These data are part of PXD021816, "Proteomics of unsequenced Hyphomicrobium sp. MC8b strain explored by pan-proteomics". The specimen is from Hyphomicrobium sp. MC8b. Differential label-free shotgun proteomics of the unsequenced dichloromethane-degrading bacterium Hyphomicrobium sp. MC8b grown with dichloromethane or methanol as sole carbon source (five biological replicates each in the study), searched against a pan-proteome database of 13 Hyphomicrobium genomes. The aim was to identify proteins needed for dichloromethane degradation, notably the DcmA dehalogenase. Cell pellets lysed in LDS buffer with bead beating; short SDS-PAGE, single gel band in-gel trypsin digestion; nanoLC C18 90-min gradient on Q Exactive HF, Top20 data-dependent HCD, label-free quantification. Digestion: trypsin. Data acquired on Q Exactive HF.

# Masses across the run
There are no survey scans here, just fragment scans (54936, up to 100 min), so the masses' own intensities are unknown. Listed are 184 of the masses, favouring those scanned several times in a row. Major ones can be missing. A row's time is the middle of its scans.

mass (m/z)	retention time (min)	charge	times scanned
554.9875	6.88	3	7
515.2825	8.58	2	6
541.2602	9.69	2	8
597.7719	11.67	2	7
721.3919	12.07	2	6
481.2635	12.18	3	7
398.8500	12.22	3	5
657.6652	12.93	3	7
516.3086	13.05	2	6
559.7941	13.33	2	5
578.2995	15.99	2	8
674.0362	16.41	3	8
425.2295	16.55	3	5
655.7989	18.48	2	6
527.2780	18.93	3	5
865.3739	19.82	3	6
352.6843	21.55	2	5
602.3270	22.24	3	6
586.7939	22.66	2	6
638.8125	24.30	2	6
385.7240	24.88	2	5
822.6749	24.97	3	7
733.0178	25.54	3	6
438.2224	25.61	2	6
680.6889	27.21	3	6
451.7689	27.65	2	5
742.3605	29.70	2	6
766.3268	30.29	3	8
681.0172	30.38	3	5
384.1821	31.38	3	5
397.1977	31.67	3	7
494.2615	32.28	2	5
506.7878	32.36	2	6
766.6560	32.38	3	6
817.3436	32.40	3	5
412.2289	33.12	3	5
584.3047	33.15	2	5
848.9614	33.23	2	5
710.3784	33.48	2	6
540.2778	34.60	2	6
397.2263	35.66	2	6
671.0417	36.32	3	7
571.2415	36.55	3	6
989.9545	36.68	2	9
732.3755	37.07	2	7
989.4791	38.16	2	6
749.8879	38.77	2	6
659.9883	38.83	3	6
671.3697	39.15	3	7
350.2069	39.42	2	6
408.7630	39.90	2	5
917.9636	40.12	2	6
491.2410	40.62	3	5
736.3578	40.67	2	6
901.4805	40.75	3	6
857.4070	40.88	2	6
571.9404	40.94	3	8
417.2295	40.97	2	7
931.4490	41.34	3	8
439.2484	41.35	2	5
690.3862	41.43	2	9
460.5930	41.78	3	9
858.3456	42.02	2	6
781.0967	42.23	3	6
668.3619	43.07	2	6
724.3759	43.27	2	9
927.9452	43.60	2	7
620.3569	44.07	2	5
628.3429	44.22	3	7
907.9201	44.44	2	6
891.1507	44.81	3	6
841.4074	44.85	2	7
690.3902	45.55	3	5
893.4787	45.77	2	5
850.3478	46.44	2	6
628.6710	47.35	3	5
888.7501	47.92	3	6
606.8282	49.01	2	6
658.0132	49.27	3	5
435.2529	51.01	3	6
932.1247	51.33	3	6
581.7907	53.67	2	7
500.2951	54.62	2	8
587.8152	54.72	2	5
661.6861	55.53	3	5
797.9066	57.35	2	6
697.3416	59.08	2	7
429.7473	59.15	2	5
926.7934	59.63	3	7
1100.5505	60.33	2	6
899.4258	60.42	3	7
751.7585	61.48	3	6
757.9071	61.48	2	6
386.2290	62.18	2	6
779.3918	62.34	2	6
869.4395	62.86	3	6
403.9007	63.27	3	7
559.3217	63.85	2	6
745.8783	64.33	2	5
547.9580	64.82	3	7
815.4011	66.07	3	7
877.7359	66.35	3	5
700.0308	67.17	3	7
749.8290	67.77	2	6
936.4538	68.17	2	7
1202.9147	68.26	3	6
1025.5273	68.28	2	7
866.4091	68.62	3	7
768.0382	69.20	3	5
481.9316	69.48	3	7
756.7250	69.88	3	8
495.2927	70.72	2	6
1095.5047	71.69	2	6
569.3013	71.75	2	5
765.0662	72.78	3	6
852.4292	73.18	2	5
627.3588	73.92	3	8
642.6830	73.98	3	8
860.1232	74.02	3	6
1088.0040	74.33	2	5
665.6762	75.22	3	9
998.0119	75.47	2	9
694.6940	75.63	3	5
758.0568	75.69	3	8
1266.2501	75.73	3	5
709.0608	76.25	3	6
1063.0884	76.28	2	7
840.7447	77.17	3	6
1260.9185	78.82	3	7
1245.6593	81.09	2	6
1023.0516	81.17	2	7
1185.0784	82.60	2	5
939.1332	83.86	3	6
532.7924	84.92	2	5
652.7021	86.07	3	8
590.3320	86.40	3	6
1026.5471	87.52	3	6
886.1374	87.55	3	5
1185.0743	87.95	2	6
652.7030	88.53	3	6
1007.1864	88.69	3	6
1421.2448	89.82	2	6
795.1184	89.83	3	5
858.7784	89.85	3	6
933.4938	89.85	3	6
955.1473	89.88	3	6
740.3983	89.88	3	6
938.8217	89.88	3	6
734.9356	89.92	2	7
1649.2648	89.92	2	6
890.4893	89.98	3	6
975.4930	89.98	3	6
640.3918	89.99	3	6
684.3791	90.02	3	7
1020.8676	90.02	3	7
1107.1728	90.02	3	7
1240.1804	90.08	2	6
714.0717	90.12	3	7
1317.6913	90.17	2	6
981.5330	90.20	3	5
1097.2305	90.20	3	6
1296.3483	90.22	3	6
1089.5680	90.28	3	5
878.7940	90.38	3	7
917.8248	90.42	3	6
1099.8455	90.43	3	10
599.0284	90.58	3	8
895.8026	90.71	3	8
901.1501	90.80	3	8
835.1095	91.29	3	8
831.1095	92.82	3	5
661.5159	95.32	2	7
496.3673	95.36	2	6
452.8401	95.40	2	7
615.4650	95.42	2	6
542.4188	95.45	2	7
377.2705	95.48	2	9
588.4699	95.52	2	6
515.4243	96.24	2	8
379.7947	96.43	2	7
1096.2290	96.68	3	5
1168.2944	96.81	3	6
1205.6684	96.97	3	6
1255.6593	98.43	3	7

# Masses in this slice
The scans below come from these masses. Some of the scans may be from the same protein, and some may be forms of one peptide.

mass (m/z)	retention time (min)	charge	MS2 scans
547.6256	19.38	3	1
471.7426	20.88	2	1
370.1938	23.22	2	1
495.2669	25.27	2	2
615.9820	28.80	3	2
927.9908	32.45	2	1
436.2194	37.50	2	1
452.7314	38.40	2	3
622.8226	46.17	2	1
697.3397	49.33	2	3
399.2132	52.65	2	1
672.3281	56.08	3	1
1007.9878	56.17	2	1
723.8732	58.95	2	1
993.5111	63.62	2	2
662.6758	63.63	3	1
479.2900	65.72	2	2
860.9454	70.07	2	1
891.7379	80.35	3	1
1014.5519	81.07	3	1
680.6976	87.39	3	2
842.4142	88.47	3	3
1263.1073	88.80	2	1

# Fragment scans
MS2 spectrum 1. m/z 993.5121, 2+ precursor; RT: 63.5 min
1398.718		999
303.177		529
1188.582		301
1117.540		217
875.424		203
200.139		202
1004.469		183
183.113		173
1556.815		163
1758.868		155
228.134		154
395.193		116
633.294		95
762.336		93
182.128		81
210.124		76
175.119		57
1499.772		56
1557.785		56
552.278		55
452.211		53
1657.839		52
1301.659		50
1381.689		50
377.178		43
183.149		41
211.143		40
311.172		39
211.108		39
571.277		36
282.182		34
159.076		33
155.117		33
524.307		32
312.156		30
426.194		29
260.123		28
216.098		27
Peptide matches:
  QVTTGTPIALEIQ[+0.9840]NTDQR (good)
Source protein: Chorismate synthase (aroC, A0A1I7NGQ9, Hyphomicrobium facile)
Fragment matches: 1398.718 (y12+) | 303.177 (y2+) | 1188.582 (y10+) | 1117.540 (y9+) | 875.424 (y7+) | 200.139 (a2+) | 1004.469 (y8+) | 1758.868 (y16+) | 228.134 (b2+) | 633.294 (y5+) | 762.336 (y6+) | 210.124 (b2-H2O+) | 175.119 (y1+) | 1499.772 (y13+) | 1657.839 (y15+) | 1301.659 (y11+) | 1381.689 (y12-NH3+) | 183.149 (internal PI-CO) | 211.143 (internal PI) | 311.172 (b3-H2O+) | 211.108 (b2-NH3+) | 571.277 (b6-NH3+) | 282.182 (internal PIA) | 159.076 (internal TG) | 524.307 (internal PIALE) | 312.156 (b3-NH3+) | 260.123 (internal TTG) | 216.098 (internal NT)

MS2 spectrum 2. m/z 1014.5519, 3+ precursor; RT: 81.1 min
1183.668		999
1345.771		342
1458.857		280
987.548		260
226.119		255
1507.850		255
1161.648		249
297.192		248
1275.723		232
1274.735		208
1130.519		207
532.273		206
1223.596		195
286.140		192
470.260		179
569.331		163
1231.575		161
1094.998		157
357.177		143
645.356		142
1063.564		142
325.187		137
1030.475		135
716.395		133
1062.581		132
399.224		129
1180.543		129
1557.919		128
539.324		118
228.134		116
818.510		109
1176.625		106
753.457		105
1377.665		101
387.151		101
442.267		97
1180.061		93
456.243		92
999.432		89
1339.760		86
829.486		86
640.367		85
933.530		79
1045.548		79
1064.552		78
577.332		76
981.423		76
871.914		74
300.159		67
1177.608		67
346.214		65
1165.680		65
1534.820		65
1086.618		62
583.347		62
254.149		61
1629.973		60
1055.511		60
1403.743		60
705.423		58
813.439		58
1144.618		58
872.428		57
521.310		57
Peptide matches:
  ALKGQDSLYSIVQMPAGVPVGTLAIGEAGAK (good)
Source protein: N5-carboxyaminoimidazole ribonucleotide mutase (purE, A0A1I7MV96, Hyphomicrobium facile)
Fragment matches: 1183.668 (y13+) | 987.548 (y11+) | 226.119 (internal PAG) | 1507.850 (y17+) | 532.273 (y6+) | 645.356 (y7+) | 325.187 (internal PAGV) | 716.395 (y8+) | 539.324 (internal PVGTLA) | 228.134 (internal AGV) | 1176.625 (b11+) | 1339.760 (y15+) | 829.486 (y9+) | 346.214 (y4+) | 1086.618 (y12+) | 254.149 (internal GVP) | 1403.743 (b13+) | 813.439 (b8+) | 521.310 (internal PAGVPV)

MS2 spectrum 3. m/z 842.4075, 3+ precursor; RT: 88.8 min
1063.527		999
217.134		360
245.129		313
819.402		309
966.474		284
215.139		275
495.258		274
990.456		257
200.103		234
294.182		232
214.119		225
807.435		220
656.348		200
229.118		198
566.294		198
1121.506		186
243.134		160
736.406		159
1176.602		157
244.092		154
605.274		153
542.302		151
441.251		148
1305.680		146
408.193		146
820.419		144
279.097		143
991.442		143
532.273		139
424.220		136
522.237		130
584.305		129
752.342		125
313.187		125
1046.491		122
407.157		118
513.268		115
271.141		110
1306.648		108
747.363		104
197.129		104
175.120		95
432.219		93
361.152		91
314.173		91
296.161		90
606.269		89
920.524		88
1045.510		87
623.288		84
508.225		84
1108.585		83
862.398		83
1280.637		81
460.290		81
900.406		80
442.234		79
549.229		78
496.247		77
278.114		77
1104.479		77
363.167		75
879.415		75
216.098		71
Peptide matches:
  ELAQAAYDQMVELPFYNTFFK (firm)
Source protein: Putrescine aminotransferase (SAMN04488557_1909, A0A1I7NF51, Hyphomicrobium facile)
Fragment matches: 1063.527 (y8+) | 217.134 (internal PF-CO) | 245.129 (internal PF) | 819.402 (y6+) | 966.474 (y7+) | 215.139 (a2+) | 495.258 (b5-H2O+) | 990.456 (b9+) | 200.103 (internal AQ) | 294.182 (y2+) | 656.348 (y5+) | 229.118 (internal VE) | 566.294 (b6-H2O+) | 1121.506 (b10+) | 243.134 (b2+) | 1176.602 (y9+) | 244.092 (internal DQ) | 542.302 (y4+) | 441.251 (y3+) | 408.193 (internal PFY) | 279.097 (internal YD) | 532.273 (y8++) | 424.220 (b4-H2O+) | 522.237 (internal PFYN) | 584.305 (b6+) | 313.187 (internal LAQ) | 1046.491 (y8-NH3+) | 407.157 (internal YDQ) | 513.268 (b5+) | 271.141 (internal AQA) | 747.363 (b7+) | 314.173 (b3+) | 296.161 (b3-H2O+) | 1045.510 (y8-H2O+) | 623.288 (internal PFYNT) | 862.398 (b8+) | 442.234 (b4+) | 496.247 (b5-NH3+) | 278.114 (internal YN) | 1104.479 (b10-NH3+) | 363.167 (internal NTF) | 216.098 (internal NT)
Apparently also in the isolation window: VNLYDGAFHEVDSSAIAFEIATR (3+, m/z 842.41): 175.120 (y1+) | 214.119 (b2+) | 460.290 (y4+) | 736.406 (y6+) | 807.435 (y7+) | 920.524 (y8+)

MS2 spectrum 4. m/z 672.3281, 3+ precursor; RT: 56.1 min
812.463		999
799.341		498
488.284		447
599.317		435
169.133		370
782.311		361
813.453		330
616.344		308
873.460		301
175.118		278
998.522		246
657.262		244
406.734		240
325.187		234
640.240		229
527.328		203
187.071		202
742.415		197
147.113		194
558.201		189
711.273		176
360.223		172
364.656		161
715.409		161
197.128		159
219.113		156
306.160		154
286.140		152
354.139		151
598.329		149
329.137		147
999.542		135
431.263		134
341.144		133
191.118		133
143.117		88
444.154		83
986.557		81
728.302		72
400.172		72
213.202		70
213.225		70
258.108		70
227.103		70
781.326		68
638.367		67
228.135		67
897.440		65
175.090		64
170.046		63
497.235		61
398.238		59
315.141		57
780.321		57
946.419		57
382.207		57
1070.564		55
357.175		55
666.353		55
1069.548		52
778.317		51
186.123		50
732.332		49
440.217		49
Peptide matches:
  C[+57.0215]GPENVAAFAGEPVQGAGGVK (firm)
Source protein: Putrescine aminotransferase (SAMN04488557_1909, A0A1I7NF51, Hyphomicrobium facile)
Fragment matches: 812.463 (y9+) | 799.341 (b8+) | 488.284 (y6+) | 599.317 (y7-NH3+) | 169.133 (internal PV-CO) | 782.311 (b8-NH3+) | 616.344 (y7+) | 998.522 (y11+) | 657.262 (b6+) | 406.734 (y9++) | 325.187 (internal PVQ) | 640.240 (b6-NH3+) | 187.071 (internal GE) | 147.113 (y1+) | 558.201 (b5+) | 711.273 (b7-NH3+) | 360.223 (y4+) | 715.409 (y8+) | 197.128 (internal PV) | 219.113 (internal AF) | 431.263 (y5+) | 341.144 (internal PEN) | 191.118 (internal AF-CO) | 444.154 (b4+) | 728.302 (b7+) | 258.108 (internal AGE) | 227.103 (internal PE) | 781.326 (b8-H2O+) | 228.135 (internal VQ) | 946.419 (b9+) | 382.207 (internal PVQG) | 1069.548 (y12+) | 440.217 (internal PENV)

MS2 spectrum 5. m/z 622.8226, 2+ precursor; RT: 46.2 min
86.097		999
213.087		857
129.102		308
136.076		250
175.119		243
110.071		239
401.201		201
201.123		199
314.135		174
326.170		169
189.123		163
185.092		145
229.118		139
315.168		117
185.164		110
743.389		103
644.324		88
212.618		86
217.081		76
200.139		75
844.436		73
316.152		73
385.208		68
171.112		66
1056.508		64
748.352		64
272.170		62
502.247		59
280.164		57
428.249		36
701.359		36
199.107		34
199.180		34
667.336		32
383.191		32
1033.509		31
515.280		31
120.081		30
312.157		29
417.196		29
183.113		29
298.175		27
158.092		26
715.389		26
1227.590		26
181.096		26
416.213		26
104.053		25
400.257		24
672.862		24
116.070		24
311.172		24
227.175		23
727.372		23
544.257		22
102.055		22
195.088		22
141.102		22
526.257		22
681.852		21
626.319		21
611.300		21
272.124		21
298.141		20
Peptide matches: none found

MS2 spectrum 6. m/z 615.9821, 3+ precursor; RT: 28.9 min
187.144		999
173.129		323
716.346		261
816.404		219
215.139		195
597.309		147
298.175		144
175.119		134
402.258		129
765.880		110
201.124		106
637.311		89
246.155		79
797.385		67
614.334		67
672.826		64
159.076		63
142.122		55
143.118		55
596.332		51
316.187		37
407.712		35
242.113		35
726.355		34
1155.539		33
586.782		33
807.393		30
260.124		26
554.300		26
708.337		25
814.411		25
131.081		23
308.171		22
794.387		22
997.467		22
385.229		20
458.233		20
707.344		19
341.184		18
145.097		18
Peptide matches:
  TITVSATGTVEAEPDQAR (tentative)
Source protein: 26 kDa periplasmic immunogenic protein (HYPDE_30978, N0BCM2, Hyphomicrobium denitrificans), if the peptide is right
Fragment matches: 187.144 (a2+) | 173.129 (internal TV-CO) | 716.346 (y14++) | 816.404 (y16++) | 215.139 (b2+) | 298.175 (b3-H2O+) | 175.119 (y1+) | 765.880 (y15++) | 201.124 (internal TV) | 637.311 (y12++) | 246.155 (y2+) | 672.826 (y13++) | 159.076 (internal SA) | 316.187 (b3+) | 242.113 (internal SAT-H2O) | 1155.539 (y11-NH3+) | 586.782 (y11++) | 807.393 (y16-H2O++) | 260.124 (internal SAT) | 131.081 (internal SA-CO) | 997.467 (y9-NH3+) | 707.344 (y14-H2O++)

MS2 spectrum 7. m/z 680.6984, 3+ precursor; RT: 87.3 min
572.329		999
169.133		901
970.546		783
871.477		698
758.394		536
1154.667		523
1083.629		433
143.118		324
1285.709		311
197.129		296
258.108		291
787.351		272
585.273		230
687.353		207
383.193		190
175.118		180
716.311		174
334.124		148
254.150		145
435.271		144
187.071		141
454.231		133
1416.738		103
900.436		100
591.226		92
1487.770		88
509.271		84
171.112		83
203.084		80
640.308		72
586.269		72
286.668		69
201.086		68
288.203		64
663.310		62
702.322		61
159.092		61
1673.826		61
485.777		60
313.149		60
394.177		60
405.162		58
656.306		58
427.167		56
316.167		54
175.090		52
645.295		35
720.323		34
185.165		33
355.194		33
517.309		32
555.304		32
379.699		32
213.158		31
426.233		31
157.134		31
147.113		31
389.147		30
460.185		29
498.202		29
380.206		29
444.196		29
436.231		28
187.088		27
Peptide matches:
  AVPVGEAMMAIVLADHFLR (firm)
Source protein: Chorismate synthase (aroC, A0A1I7NGQ9, Hyphomicrobium facile)
Fragment matches: 572.329 (y4+) | 169.133 (internal VP-CO) | 970.546 (y8+) | 871.477 (y7+) | 758.394 (y6+) | 1154.667 (y10+) | 1083.629 (y9+) | 143.118 (a2+) | 1285.709 (y11+) | 197.129 (internal VP) | 258.108 (internal GEA) | 585.273 (internal PVGEAM) | 687.353 (y5+) | 383.193 (internal PVGE) | 175.118 (y1+) | 334.124 (internal AMM) | 254.150 (internal PVG) | 435.271 (y3+) | 187.071 (internal GE) | 454.231 (internal PVGEA) | 1416.738 (y12+) | 1487.770 (y13+) | 171.112 (b2+) | 203.084 (internal AM) | 286.668 (y4++) | 201.086 (internal EA) | 288.203 (y2+) | 485.777 (y8++) | 405.162 (internal AMMA) | 316.167 (internal MAI) | 175.090 (internal AM-CO) | 185.165 (internal IV-CO) | 555.304 (y4-NH3+) | 379.699 (y6++) | 213.158 (internal IV) | 389.147 (internal GEAM)

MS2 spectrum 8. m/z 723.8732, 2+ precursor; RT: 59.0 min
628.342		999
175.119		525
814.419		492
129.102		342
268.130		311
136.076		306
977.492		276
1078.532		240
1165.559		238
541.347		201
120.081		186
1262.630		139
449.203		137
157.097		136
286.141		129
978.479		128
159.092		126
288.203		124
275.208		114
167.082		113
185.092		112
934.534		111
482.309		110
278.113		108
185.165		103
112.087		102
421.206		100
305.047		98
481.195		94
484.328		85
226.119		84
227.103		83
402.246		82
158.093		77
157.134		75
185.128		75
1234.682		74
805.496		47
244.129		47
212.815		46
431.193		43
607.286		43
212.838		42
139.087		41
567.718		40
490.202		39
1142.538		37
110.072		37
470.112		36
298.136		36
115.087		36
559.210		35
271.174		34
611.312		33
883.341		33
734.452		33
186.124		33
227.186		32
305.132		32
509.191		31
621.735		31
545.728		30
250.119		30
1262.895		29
Peptide matches:
  IAPSTYWPEVQR (firm)
Source protein: Putrescine aminotransferase (SAMN04488557_1909, A0A1I7NF51, Hyphomicrobium facile)
Fragment matches: 628.342 (y5+) | 175.119 (y1+) | 814.419 (y6+) | 268.130 (internal PST-H2O) | 136.076 (immonium Y) | 977.492 (y7+) | 1078.532 (y8+) | 1165.559 (y9+) | 1262.630 (y10+) | 449.203 (internal PSTY) | 157.097 (internal PS-CO) | 286.141 (internal PST) | 159.092 (immonium W) | 167.082 (internal PS-H2O) | 185.092 (internal PS) | 112.087 (immonium R-NH3) | 227.103 (internal PE) | 402.246 (y3+) | 158.093 (y1-NH3+) | 157.134 (a2+) | 185.128 (b2+) | 611.312 (y5-NH3+)
Apparently also in the isolation window: IVDGKEAVTFLVR (2+, m/z 723.92): 734.452 (y6+) | 805.496 (y7+) | 934.534 (y8+) | 1234.682 (y11+)

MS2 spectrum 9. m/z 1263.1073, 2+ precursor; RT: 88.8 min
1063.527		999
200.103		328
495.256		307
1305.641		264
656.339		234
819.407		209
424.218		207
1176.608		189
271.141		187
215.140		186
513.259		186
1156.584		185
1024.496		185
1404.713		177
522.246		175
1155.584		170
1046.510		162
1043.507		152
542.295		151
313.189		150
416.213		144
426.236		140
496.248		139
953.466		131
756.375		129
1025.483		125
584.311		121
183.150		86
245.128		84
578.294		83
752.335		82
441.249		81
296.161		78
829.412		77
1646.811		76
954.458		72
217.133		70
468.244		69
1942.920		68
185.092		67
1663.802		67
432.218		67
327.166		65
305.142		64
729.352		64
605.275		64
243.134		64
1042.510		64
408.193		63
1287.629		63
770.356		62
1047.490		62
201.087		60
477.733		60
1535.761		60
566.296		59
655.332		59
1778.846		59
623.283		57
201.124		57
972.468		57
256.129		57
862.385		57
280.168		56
Same neutral mass as scan 3, in a different charge state and at about the same time. Recurring here: scan 3's b6+, b8+, y3+, y4+, y5+, y6+, y8+ and y9+.
Peptide matches:
  ELAQAAYDQMVELPFYNTFFK (firm)
Source protein: Putrescine aminotransferase (SAMN04488557_1909, A0A1I7NF51, Hyphomicrobium facile)
Fragment matches: 1063.527 (y8+) | 200.103 (internal AQ) | 495.256 (b5-H2O+) | 1305.641 (y10+) | 656.339 (y5+) | 819.407 (y6+) | 424.218 (b4-H2O+) | 1176.608 (y9+) | 271.141 (internal AQA) | 215.140 (a2+) | 513.259 (b5+) | 1404.713 (y11+) | 1046.510 (y8-NH3+) | 542.295 (y4+) | 313.189 (internal LAQ) | 496.248 (b5-NH3+) | 584.311 (b6+) | 245.128 (internal PF) | 441.249 (y3+) | 296.161 (b3-H2O+) | 1646.811 (y13-NH3+) | 217.133 (internal PF-CO) | 1663.802 (y13+) | 729.352 (b7-H2O+) | 243.134 (b2+) | 1042.510 (y17++) | 408.193 (internal PFY) | 1287.629 (y10-H2O+) | 1535.761 (y12+) | 566.296 (b6-H2O+) | 1778.846 (y14+) | 623.283 (internal PFYNT) | 862.385 (b8+)

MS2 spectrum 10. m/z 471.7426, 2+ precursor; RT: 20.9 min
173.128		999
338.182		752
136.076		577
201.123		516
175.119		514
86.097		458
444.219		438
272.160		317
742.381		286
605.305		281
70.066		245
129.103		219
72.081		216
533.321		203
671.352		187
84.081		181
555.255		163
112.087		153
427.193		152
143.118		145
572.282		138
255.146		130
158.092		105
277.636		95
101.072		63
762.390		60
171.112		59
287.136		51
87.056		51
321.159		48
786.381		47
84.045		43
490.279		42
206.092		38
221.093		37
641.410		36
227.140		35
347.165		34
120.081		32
Peptide matches:
  YGIRDYR (fair)
Source protein: Chorismate synthase (aroC, A0A1I7NGQ9, Hyphomicrobium facile), if the peptide is right
Fragment matches: 338.182 (y2+) | 136.076 (immonium Y) | 175.119 (y1+) | 86.097 (immonium L/I) | 605.305 (b5+) | 112.087 (immonium R-NH3) | 158.092 (y1-NH3+) | 762.390 (y6-NH3+) | 321.159 (y2-NH3+) | 490.279 (b4+) | 221.093 (b2+)

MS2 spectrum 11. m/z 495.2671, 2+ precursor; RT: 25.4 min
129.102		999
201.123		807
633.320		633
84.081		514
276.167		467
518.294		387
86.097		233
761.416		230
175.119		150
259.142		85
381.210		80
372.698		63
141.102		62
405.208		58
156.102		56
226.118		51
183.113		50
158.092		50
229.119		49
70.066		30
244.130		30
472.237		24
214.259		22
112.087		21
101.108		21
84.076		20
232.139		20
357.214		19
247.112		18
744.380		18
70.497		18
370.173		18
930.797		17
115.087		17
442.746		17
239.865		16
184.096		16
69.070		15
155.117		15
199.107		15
Peptide matches:
  DLKDLETR (firm)
Fragment matches: 201.123 (a2+) | 633.320 (y5+) | 84.081 (immonium K-NH3) | 276.167 (y2+) | 518.294 (y4+) | 86.097 (immonium L/I) | 761.416 (y6+) | 175.119 (y1+) | 259.142 (y2-NH3+) | 381.210 (y6++) | 372.698 (y6-NH3++) | 405.208 (y3+) | 158.092 (y1-NH3+) | 229.119 (b2+) | 244.130 (internal KD) | 472.237 (b4+) | 112.087 (immonium R-NH3) | 101.108 (immonium K) | 357.214 (b3+)

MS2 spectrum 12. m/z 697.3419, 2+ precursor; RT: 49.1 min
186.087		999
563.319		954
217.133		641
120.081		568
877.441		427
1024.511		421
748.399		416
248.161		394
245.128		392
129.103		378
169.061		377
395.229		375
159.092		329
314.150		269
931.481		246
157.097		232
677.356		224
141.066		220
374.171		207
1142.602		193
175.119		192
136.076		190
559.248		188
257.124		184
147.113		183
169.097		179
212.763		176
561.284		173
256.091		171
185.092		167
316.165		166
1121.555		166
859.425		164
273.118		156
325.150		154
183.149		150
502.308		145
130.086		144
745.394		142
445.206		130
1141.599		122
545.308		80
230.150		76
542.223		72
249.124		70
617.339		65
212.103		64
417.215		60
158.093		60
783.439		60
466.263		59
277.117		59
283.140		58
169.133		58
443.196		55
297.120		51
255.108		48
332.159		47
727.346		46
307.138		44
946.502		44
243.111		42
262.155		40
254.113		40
Peptide matches: unknown

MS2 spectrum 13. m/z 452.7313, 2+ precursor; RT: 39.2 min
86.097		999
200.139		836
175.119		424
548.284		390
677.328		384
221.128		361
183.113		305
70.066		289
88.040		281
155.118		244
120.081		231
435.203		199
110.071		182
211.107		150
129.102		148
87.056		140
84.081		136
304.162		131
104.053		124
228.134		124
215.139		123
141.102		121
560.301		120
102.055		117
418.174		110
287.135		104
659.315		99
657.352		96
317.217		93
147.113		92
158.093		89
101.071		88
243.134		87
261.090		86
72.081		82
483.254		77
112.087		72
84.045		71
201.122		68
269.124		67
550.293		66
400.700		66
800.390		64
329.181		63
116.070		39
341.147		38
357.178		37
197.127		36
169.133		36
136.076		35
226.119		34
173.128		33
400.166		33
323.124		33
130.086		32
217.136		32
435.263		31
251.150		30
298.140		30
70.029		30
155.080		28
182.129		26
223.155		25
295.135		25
Peptide matches:
  NLEIMER (firm)
Source protein: Putrescine aminotransferase (SAMN04488557_1909, A0A1I7NF51, Hyphomicrobium facile)
Fragment matches: 86.097 (immonium L/I) | 200.139 (a2+) | 175.119 (y1+) | 548.284 (y4+) | 677.328 (y5+) | 435.203 (y3+) | 211.107 (b2-NH3+) | 87.056 (a1+) | 304.162 (y2+) | 104.053 (immonium M) | 228.134 (b2+) | 215.139 (internal LE-CO) | 102.055 (immonium E) | 418.174 (y3-NH3+) | 287.135 (y2-NH3+) | 659.315 (y5-H2O+) | 158.093 (y1-NH3+) | 243.134 (internal LE) | 261.090 (internal ME) | 112.087 (immonium R-NH3) | 84.045 (immonium E-H2O) | 329.181 (a3+) | 357.178 (b3+)

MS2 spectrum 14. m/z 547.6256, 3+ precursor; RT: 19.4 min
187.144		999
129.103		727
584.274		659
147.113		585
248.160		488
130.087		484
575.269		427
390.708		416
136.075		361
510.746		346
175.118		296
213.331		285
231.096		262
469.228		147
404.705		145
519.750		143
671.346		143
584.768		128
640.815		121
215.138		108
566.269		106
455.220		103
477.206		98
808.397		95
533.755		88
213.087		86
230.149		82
Peptide matches:
  TIDRQGHETEIITK (firm)
Source protein: Chorismate synthase (aroC, A0A1I7NGQ9, Hyphomicrobium facile)
Fragment matches: 187.144 (a2+) | 129.103 (y1-H2O+) | 584.274 (b10++) | 147.113 (y1+) | 248.160 (y2+) | 130.087 (y1-NH3+) | 575.269 (b10-H2O++) | 510.746 (b9-H2O++) | 231.096 (internal ET) | 469.228 (b8++) | 404.705 (b7++) | 519.750 (b9++) | 671.346 (b6+) | 640.815 (b11++) | 215.138 (b2+) | 808.397 (b7+) | 213.087 (internal ET-H2O) | 230.149 (y2-H2O+)

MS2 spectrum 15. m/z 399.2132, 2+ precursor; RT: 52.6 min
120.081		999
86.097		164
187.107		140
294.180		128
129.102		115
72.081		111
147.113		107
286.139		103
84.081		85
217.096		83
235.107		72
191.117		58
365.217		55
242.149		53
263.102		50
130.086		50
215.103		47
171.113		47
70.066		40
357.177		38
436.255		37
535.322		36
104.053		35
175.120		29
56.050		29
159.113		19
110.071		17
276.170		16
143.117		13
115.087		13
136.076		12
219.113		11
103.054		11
Peptide matches:
  FDVAAFK (firm)
Source protein: ABC transporter, substrate binding protein, PQQ-dependent alcohol dehydrogenase system (SAMN04488557_3893, A0A1I7NW38, Hyphomicrobium facile)
Fragment matches: 120.081 (immonium F) | 187.107 (internal DV-CO) | 294.180 (y2+) | 129.102 (y1-H2O+) | 72.081 (immonium V) | 147.113 (y1+) | 286.139 (internal DVA) | 84.081 (immonium K-NH3) | 235.107 (a2+) | 191.117 (internal AF-CO) | 365.217 (y3+) | 242.149 (internal VAA) | 263.102 (b2+) | 130.086 (y1-NH3+) | 215.103 (internal DV) | 171.113 (internal VA) | 357.177 (internal DVAA) | 436.255 (y4+) | 535.322 (y5+) | 276.170 (y2-H2O+) | 143.117 (internal VA-CO) | 219.113 (internal AF)

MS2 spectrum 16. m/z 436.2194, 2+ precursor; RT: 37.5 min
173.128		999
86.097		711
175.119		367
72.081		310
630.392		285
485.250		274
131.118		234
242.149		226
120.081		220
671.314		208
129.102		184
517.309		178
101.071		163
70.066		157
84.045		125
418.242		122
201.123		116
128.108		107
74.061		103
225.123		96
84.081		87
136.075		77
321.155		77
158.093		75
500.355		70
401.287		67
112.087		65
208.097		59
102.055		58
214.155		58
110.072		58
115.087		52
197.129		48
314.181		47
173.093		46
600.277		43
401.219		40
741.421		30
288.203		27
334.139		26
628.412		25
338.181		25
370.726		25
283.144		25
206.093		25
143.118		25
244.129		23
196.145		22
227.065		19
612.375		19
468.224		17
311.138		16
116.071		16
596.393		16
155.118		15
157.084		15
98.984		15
Peptide matches:
  TVADFYR (firm)
Source protein: DUF2059 domain-containing protein (HYPDE_31068, N0B4F3, Hyphomicrobium denitrificans)
Fragment matches: 173.128 (a2+) | 175.119 (y1+) | 72.081 (immonium V) | 485.250 (y3+) | 120.081 (immonium F) | 671.314 (y5+) | 201.123 (b2+) | 74.061 (a1+) | 136.075 (immonium Y) | 321.155 (y2-NH3+) | 158.093 (y1-NH3+) | 112.087 (immonium R-NH3) | 600.277 (y4+) | 334.139 (internal ADF) | 338.181 (y2+) | 283.144 (internal FY-CO) | 468.224 (y3-NH3+) | 311.138 (internal FY)

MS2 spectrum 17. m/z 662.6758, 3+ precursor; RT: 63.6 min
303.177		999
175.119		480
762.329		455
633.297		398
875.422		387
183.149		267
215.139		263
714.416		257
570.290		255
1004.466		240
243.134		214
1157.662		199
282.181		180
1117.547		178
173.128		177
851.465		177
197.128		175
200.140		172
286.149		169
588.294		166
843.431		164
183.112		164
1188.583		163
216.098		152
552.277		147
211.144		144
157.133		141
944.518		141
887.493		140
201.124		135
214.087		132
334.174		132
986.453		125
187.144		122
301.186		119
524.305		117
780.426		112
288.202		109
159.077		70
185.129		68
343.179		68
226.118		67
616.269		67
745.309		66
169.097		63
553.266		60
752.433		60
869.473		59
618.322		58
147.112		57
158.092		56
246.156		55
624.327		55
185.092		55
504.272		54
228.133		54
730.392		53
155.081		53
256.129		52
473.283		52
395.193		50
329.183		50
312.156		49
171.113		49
The same neutral mass as scan 1, in a different charge state and at about the same time. Shared peaks include scan 1's y1+, y2+, y5+, y6+, y7+, y8+, y9+ and y10+.
Peptide matches:
  QVTTGTPIALEIQ[+0.9840]NTDQR (firm)
Source protein: Chorismate synthase (aroC, A0A1I7NGQ9, Hyphomicrobium facile)
Fragment matches: 303.177 (y2+) | 175.119 (y1+) | 762.329 (y6+) | 633.297 (y5+) | 875.422 (y7+) | 183.149 (internal PI-CO) | 215.139 (internal LE-CO) | 570.290 (b6-H2O+) | 1004.466 (y8+) | 243.134 (internal LE) | 282.181 (internal PIA) | 1117.547 (y9+) | 173.128 (internal VT-CO) | 851.465 (b9-H2O+) | 200.140 (a2+) | 286.149 (y2-NH3+) | 588.294 (b6+) | 183.112 (internal VT-H2O) | 1188.583 (y10+) | 216.098 (internal NT) | 211.144 (internal PI) | 157.133 (internal IA-CO) | 201.124 (internal VT) | 986.453 (y8-H2O+) | 301.186 (a3+) | 524.305 (internal PIALE) | 780.426 (b8-H2O+) | 159.077 (internal TG) | 185.129 (internal IA) | 616.269 (y5-NH3+) | 745.309 (y6-NH3+) | 869.473 (b9+) | 158.092 (y1-NH3+) | 228.133 (b2+) | 256.129 (internal GTP) | 329.183 (b3+) | 312.156 (b3-NH3+)

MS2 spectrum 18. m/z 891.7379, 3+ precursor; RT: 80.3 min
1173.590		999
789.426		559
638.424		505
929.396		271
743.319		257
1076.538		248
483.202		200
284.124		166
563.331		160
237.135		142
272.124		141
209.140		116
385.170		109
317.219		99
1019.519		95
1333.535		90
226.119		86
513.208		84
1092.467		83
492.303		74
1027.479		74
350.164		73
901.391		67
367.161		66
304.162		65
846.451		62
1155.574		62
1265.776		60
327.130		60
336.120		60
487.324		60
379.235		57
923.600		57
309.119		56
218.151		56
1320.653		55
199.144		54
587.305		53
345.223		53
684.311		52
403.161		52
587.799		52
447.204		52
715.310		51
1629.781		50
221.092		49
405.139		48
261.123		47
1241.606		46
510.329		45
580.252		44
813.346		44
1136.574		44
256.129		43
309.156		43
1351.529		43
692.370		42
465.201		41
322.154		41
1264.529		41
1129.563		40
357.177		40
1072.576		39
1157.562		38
Peptide matches:
  HVMDPYWYGDSFPGETPEAFGLR with an M+2 precursor (firm)
Source protein: Putrescine aminotransferase (SAMN04488557_1909, A0A1I7NF51, Hyphomicrobium facile)
Fragment matches: 1173.590 (y11+) | 789.426 (y7+) | 929.396 (b7+) | 743.319 (b6+) | 1076.538 (y10+) | 483.202 (b4+) | 284.124 (internal PGE) | 563.331 (y5+) | 237.135 (b2+) | 209.140 (a2+) | 385.170 (internal PGET) | 1019.519 (y9+) | 1333.535 (b11-H2O+) | 1092.467 (b8+) | 350.164 (b3-H2O+) | 1155.574 (y11-H2O+) | 336.120 (internal YGD) | 1320.653 (y12+) | 587.305 (y11++) | 345.223 (y3+) | 447.204 (internal PYW) | 221.092 (internal YG) | 261.123 (internal PY) | 580.252 (b5+) | 1351.529 (b11+) | 692.370 (y6+) | 465.201 (b7++) | 1264.529 (b10+)

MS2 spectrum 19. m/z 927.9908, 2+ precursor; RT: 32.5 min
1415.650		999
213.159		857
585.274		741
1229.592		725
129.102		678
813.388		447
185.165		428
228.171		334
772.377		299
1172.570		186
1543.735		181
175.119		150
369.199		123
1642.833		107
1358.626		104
Peptide matches:
  VIVKGEGPYVIDSEGHR (firm)
Source protein: Putrescine aminotransferase (SAMN04488557_1909, A0A1I7NF51, Hyphomicrobium facile)
Fragment matches: 1415.650 (y13+) | 213.159 (b2+) | 585.274 (y5+) | 1229.592 (y11+) | 813.388 (y7+) | 185.165 (a2+) | 228.171 (internal VK) | 772.377 (y14++) | 1172.570 (y10+) | 1543.735 (y14+) | 175.119 (y1+) | 369.199 (y3+) | 1642.833 (y15+) | 1358.626 (y12+)

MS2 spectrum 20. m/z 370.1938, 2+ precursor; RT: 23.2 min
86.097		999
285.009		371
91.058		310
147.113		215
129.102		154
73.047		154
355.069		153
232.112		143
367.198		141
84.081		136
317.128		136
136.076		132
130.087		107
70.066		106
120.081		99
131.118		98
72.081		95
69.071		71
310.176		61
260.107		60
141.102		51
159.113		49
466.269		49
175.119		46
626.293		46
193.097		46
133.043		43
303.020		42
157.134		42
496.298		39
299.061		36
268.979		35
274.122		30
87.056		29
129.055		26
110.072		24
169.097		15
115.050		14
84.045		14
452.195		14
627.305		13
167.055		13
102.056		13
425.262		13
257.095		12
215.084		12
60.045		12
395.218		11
Peptide matches:
  AMGGIYK (tentative)
Source protein: Sortilin N-terminal domain-containing protein (SAMN04488557_1957, A0A1I7NFD9, Hyphomicrobium facile), if the peptide is right
Fragment matches: 86.097 (immonium L/I) | 147.113 (y1+) | 129.102 (y1-H2O+) | 232.112 (a3+) | 84.081 (immonium K-NH3) | 317.128 (b4+) | 136.076 (immonium Y) | 130.087 (y1-NH3+) | 310.176 (y2+) | 260.107 (b3+) | 87.056 (internal GG-CO) | 115.050 (internal GG)

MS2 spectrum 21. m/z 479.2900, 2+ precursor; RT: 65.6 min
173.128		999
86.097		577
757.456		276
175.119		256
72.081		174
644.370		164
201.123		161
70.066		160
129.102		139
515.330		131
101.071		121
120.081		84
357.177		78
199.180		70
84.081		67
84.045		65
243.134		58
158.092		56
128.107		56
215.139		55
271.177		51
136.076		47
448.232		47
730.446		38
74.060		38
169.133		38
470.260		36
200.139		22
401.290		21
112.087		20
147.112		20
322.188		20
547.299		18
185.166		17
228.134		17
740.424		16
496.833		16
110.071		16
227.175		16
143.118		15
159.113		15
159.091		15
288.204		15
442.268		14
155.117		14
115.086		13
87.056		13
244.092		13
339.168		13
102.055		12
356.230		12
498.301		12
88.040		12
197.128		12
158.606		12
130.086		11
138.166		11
Peptide matches:
  TVLENLLR (firm)
Source protein: Methionine biosynthesis protein MetW (SAMN04488557_2756, A0A1I7NQ06, Hyphomicrobium facile)
Fragment matches: 173.128 (a2+) | 86.097 (immonium L/I) | 757.456 (y6+) | 175.119 (y1+) | 72.081 (immonium V) | 644.370 (y5+) | 201.123 (b2+) | 515.330 (y4+) | 357.177 (internal LEN) | 199.180 (internal LL-CO) | 84.045 (immonium E-H2O) | 243.134 (internal LE) | 158.092 (y1-NH3+) | 215.139 (internal LE-CO) | 271.177 (y2-NH3+) | 74.060 (a1+) | 470.260 (internal LENL) | 200.139 (internal NL-CO) | 401.290 (y3+) | 112.087 (immonium R-NH3) | 228.134 (internal NL) | 740.424 (y6-NH3+) | 227.175 (internal LL) | 288.204 (y2+) | 87.056 (immonium N) | 244.092 (internal EN) | 339.168 (internal LEN-H2O) | 102.055 (immonium E) | 498.301 (y4-NH3+)

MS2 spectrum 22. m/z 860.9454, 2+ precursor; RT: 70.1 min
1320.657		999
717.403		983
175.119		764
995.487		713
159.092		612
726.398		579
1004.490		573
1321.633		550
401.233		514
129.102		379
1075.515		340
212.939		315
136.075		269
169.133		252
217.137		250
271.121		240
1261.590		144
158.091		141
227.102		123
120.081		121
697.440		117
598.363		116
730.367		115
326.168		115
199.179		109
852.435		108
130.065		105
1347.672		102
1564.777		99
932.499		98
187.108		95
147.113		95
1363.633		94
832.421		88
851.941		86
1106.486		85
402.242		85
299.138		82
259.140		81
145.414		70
Peptide matches: not identified

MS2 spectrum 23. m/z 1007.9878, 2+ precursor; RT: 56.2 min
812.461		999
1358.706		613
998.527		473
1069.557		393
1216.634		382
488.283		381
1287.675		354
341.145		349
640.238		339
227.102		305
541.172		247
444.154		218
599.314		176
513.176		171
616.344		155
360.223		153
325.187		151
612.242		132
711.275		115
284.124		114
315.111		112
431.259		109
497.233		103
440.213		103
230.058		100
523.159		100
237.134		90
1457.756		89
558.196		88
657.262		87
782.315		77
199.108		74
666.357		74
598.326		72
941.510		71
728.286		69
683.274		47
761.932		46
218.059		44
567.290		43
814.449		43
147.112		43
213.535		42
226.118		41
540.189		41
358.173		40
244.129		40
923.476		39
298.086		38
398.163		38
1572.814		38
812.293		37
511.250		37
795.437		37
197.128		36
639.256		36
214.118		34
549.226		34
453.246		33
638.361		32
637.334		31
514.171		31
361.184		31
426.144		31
The same neutral mass as scan 4, at another charge and at about the same time. Shared peaks include that scan's y1+, y4+, y5+, y6+, y7+, y9+, y11+ and y12+.
Peptide matches:
  C[+57.0215]GPENVAAFAGEPVQGAGGVK (firm)
Source protein: Putrescine aminotransferase (SAMN04488557_1909, A0A1I7NF51, Hyphomicrobium facile)
Fragment matches: 812.461 (y9+) | 1358.706 (y15+) | 998.527 (y11+) | 1069.557 (y12+) | 1216.634 (y13+) | 488.283 (y6+) | 1287.675 (y14+) | 341.145 (internal PEN) | 640.238 (b6-NH3+) | 227.102 (internal PE) | 541.172 (b5-NH3+) | 444.154 (b4+) | 599.314 (y7-NH3+) | 616.344 (y7+) | 360.223 (y4+) | 325.187 (internal PVQ) | 711.275 (b7-NH3+) | 284.124 (internal GPE) | 315.111 (b3+) | 431.259 (y5+) | 440.213 (internal PENV) | 1457.756 (y16+) | 558.196 (b5+) | 657.262 (b6+) | 782.315 (b8-NH3+) | 199.108 (internal PE-CO) | 941.510 (y10+) | 218.059 (b2+) | 147.112 (y1+) | 540.189 (b5-H2O+) | 511.250 (internal PENVA) | 795.437 (y9-NH3+) | 197.128 (internal PV) | 639.256 (b6-H2O+) | 214.118 (internal NV) | 453.246 (internal PVQGA) | 361.184 (internal AAFA) | 426.144 (b4-H2O+)

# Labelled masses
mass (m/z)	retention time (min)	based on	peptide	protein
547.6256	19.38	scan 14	TIDRQGHETEIITK	aroC
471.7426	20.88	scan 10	YGIRDYR (uncertain)	aroC, if the peptide is right
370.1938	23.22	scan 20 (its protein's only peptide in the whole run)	AMGGIYK (only a guess)	Sortilin N-terminal domain-containing protein (A0A1I7NFD9), if the peptide is right (rests on one peptide)
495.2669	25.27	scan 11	DLKDLETR	-
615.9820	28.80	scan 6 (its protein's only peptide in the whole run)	TITVSATGTVEAEPDQAR (uncertain)	26 kDa periplasmic immunogenic protein (N0BCM2), if the peptide is right (rests on one peptide)
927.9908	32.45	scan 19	VIVKGEGPYVIDSEGHR	Putrescine aminotransferase (A0A1I7NF51)
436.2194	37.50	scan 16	TVADFYR	DUF2059 domain-containing protein (N0B4F3)
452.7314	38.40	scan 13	NLEIMER	Putrescine aminotransferase (A0A1I7NF51)
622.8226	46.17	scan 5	unknown	-
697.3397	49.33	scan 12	unknown	-
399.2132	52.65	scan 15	FDVAAFK	ABC transporter, substrate binding protein, PQQ-dependent alcohol dehydrogenase system (A0A1I7NW38)
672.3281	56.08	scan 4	C[+57.0215]GPENVAAFAGEPVQGAGGVK	Putrescine aminotransferase (A0A1I7NF51)
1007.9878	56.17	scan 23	C[+57.0215]GPENVAAFAGEPVQGAGGVK	Putrescine aminotransferase (A0A1I7NF51)
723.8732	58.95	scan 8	IAPSTYWPEVQR	Putrescine aminotransferase (A0A1I7NF51)
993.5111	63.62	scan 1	QVTTGTPIALEIQ[+0.9840]NTDQR	aroC
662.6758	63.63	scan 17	QVTTGTPIALEIQ[+0.9840]NTDQR	aroC
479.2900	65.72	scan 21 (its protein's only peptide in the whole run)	TVLENLLR	Methionine biosynthesis protein MetW (A0A1I7NQ06) (rests on one peptide)
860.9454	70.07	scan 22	unknown	-
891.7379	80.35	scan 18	HVMDPYWYGDSFPGETPEAFGLR with an M+2 precursor	Putrescine aminotransferase (A0A1I7NF51)
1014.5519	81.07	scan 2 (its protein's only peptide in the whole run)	ALKGQDSLYSIVQMPAGVPVGTLAIGEAGAK	purE (rests on one peptide)
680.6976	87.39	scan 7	AVPVGEAMMAIVLADHFLR	aroC
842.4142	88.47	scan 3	ELAQAAYDQMVELPFYNTFFK	Putrescine aminotransferase (A0A1I7NF51)
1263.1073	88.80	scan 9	ELAQAAYDQMVELPFYNTFFK	Putrescine aminotransferase (A0A1I7NF51)

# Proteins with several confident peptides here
- Scans 1, 7, 14 and 17: 3 peptides of Chorismate synthase (aroC, A0A1I7NGQ9, Hyphomicrobium facile). These scans cover residues 79-96, 313-326 and 337-355 of its 362 residues. Scan 10 may belong here too.
- Scans 3, 4, 8, 9, 13, 18, 19 and 23: 6 peptides of Putrescine aminotransferase (SAMN04488557_1909, A0A1I7NF51, Hyphomicrobium facile). These scans cover residues 36-52, 71-91, 183-205, 217-249 and 338-344 of its 461 residues.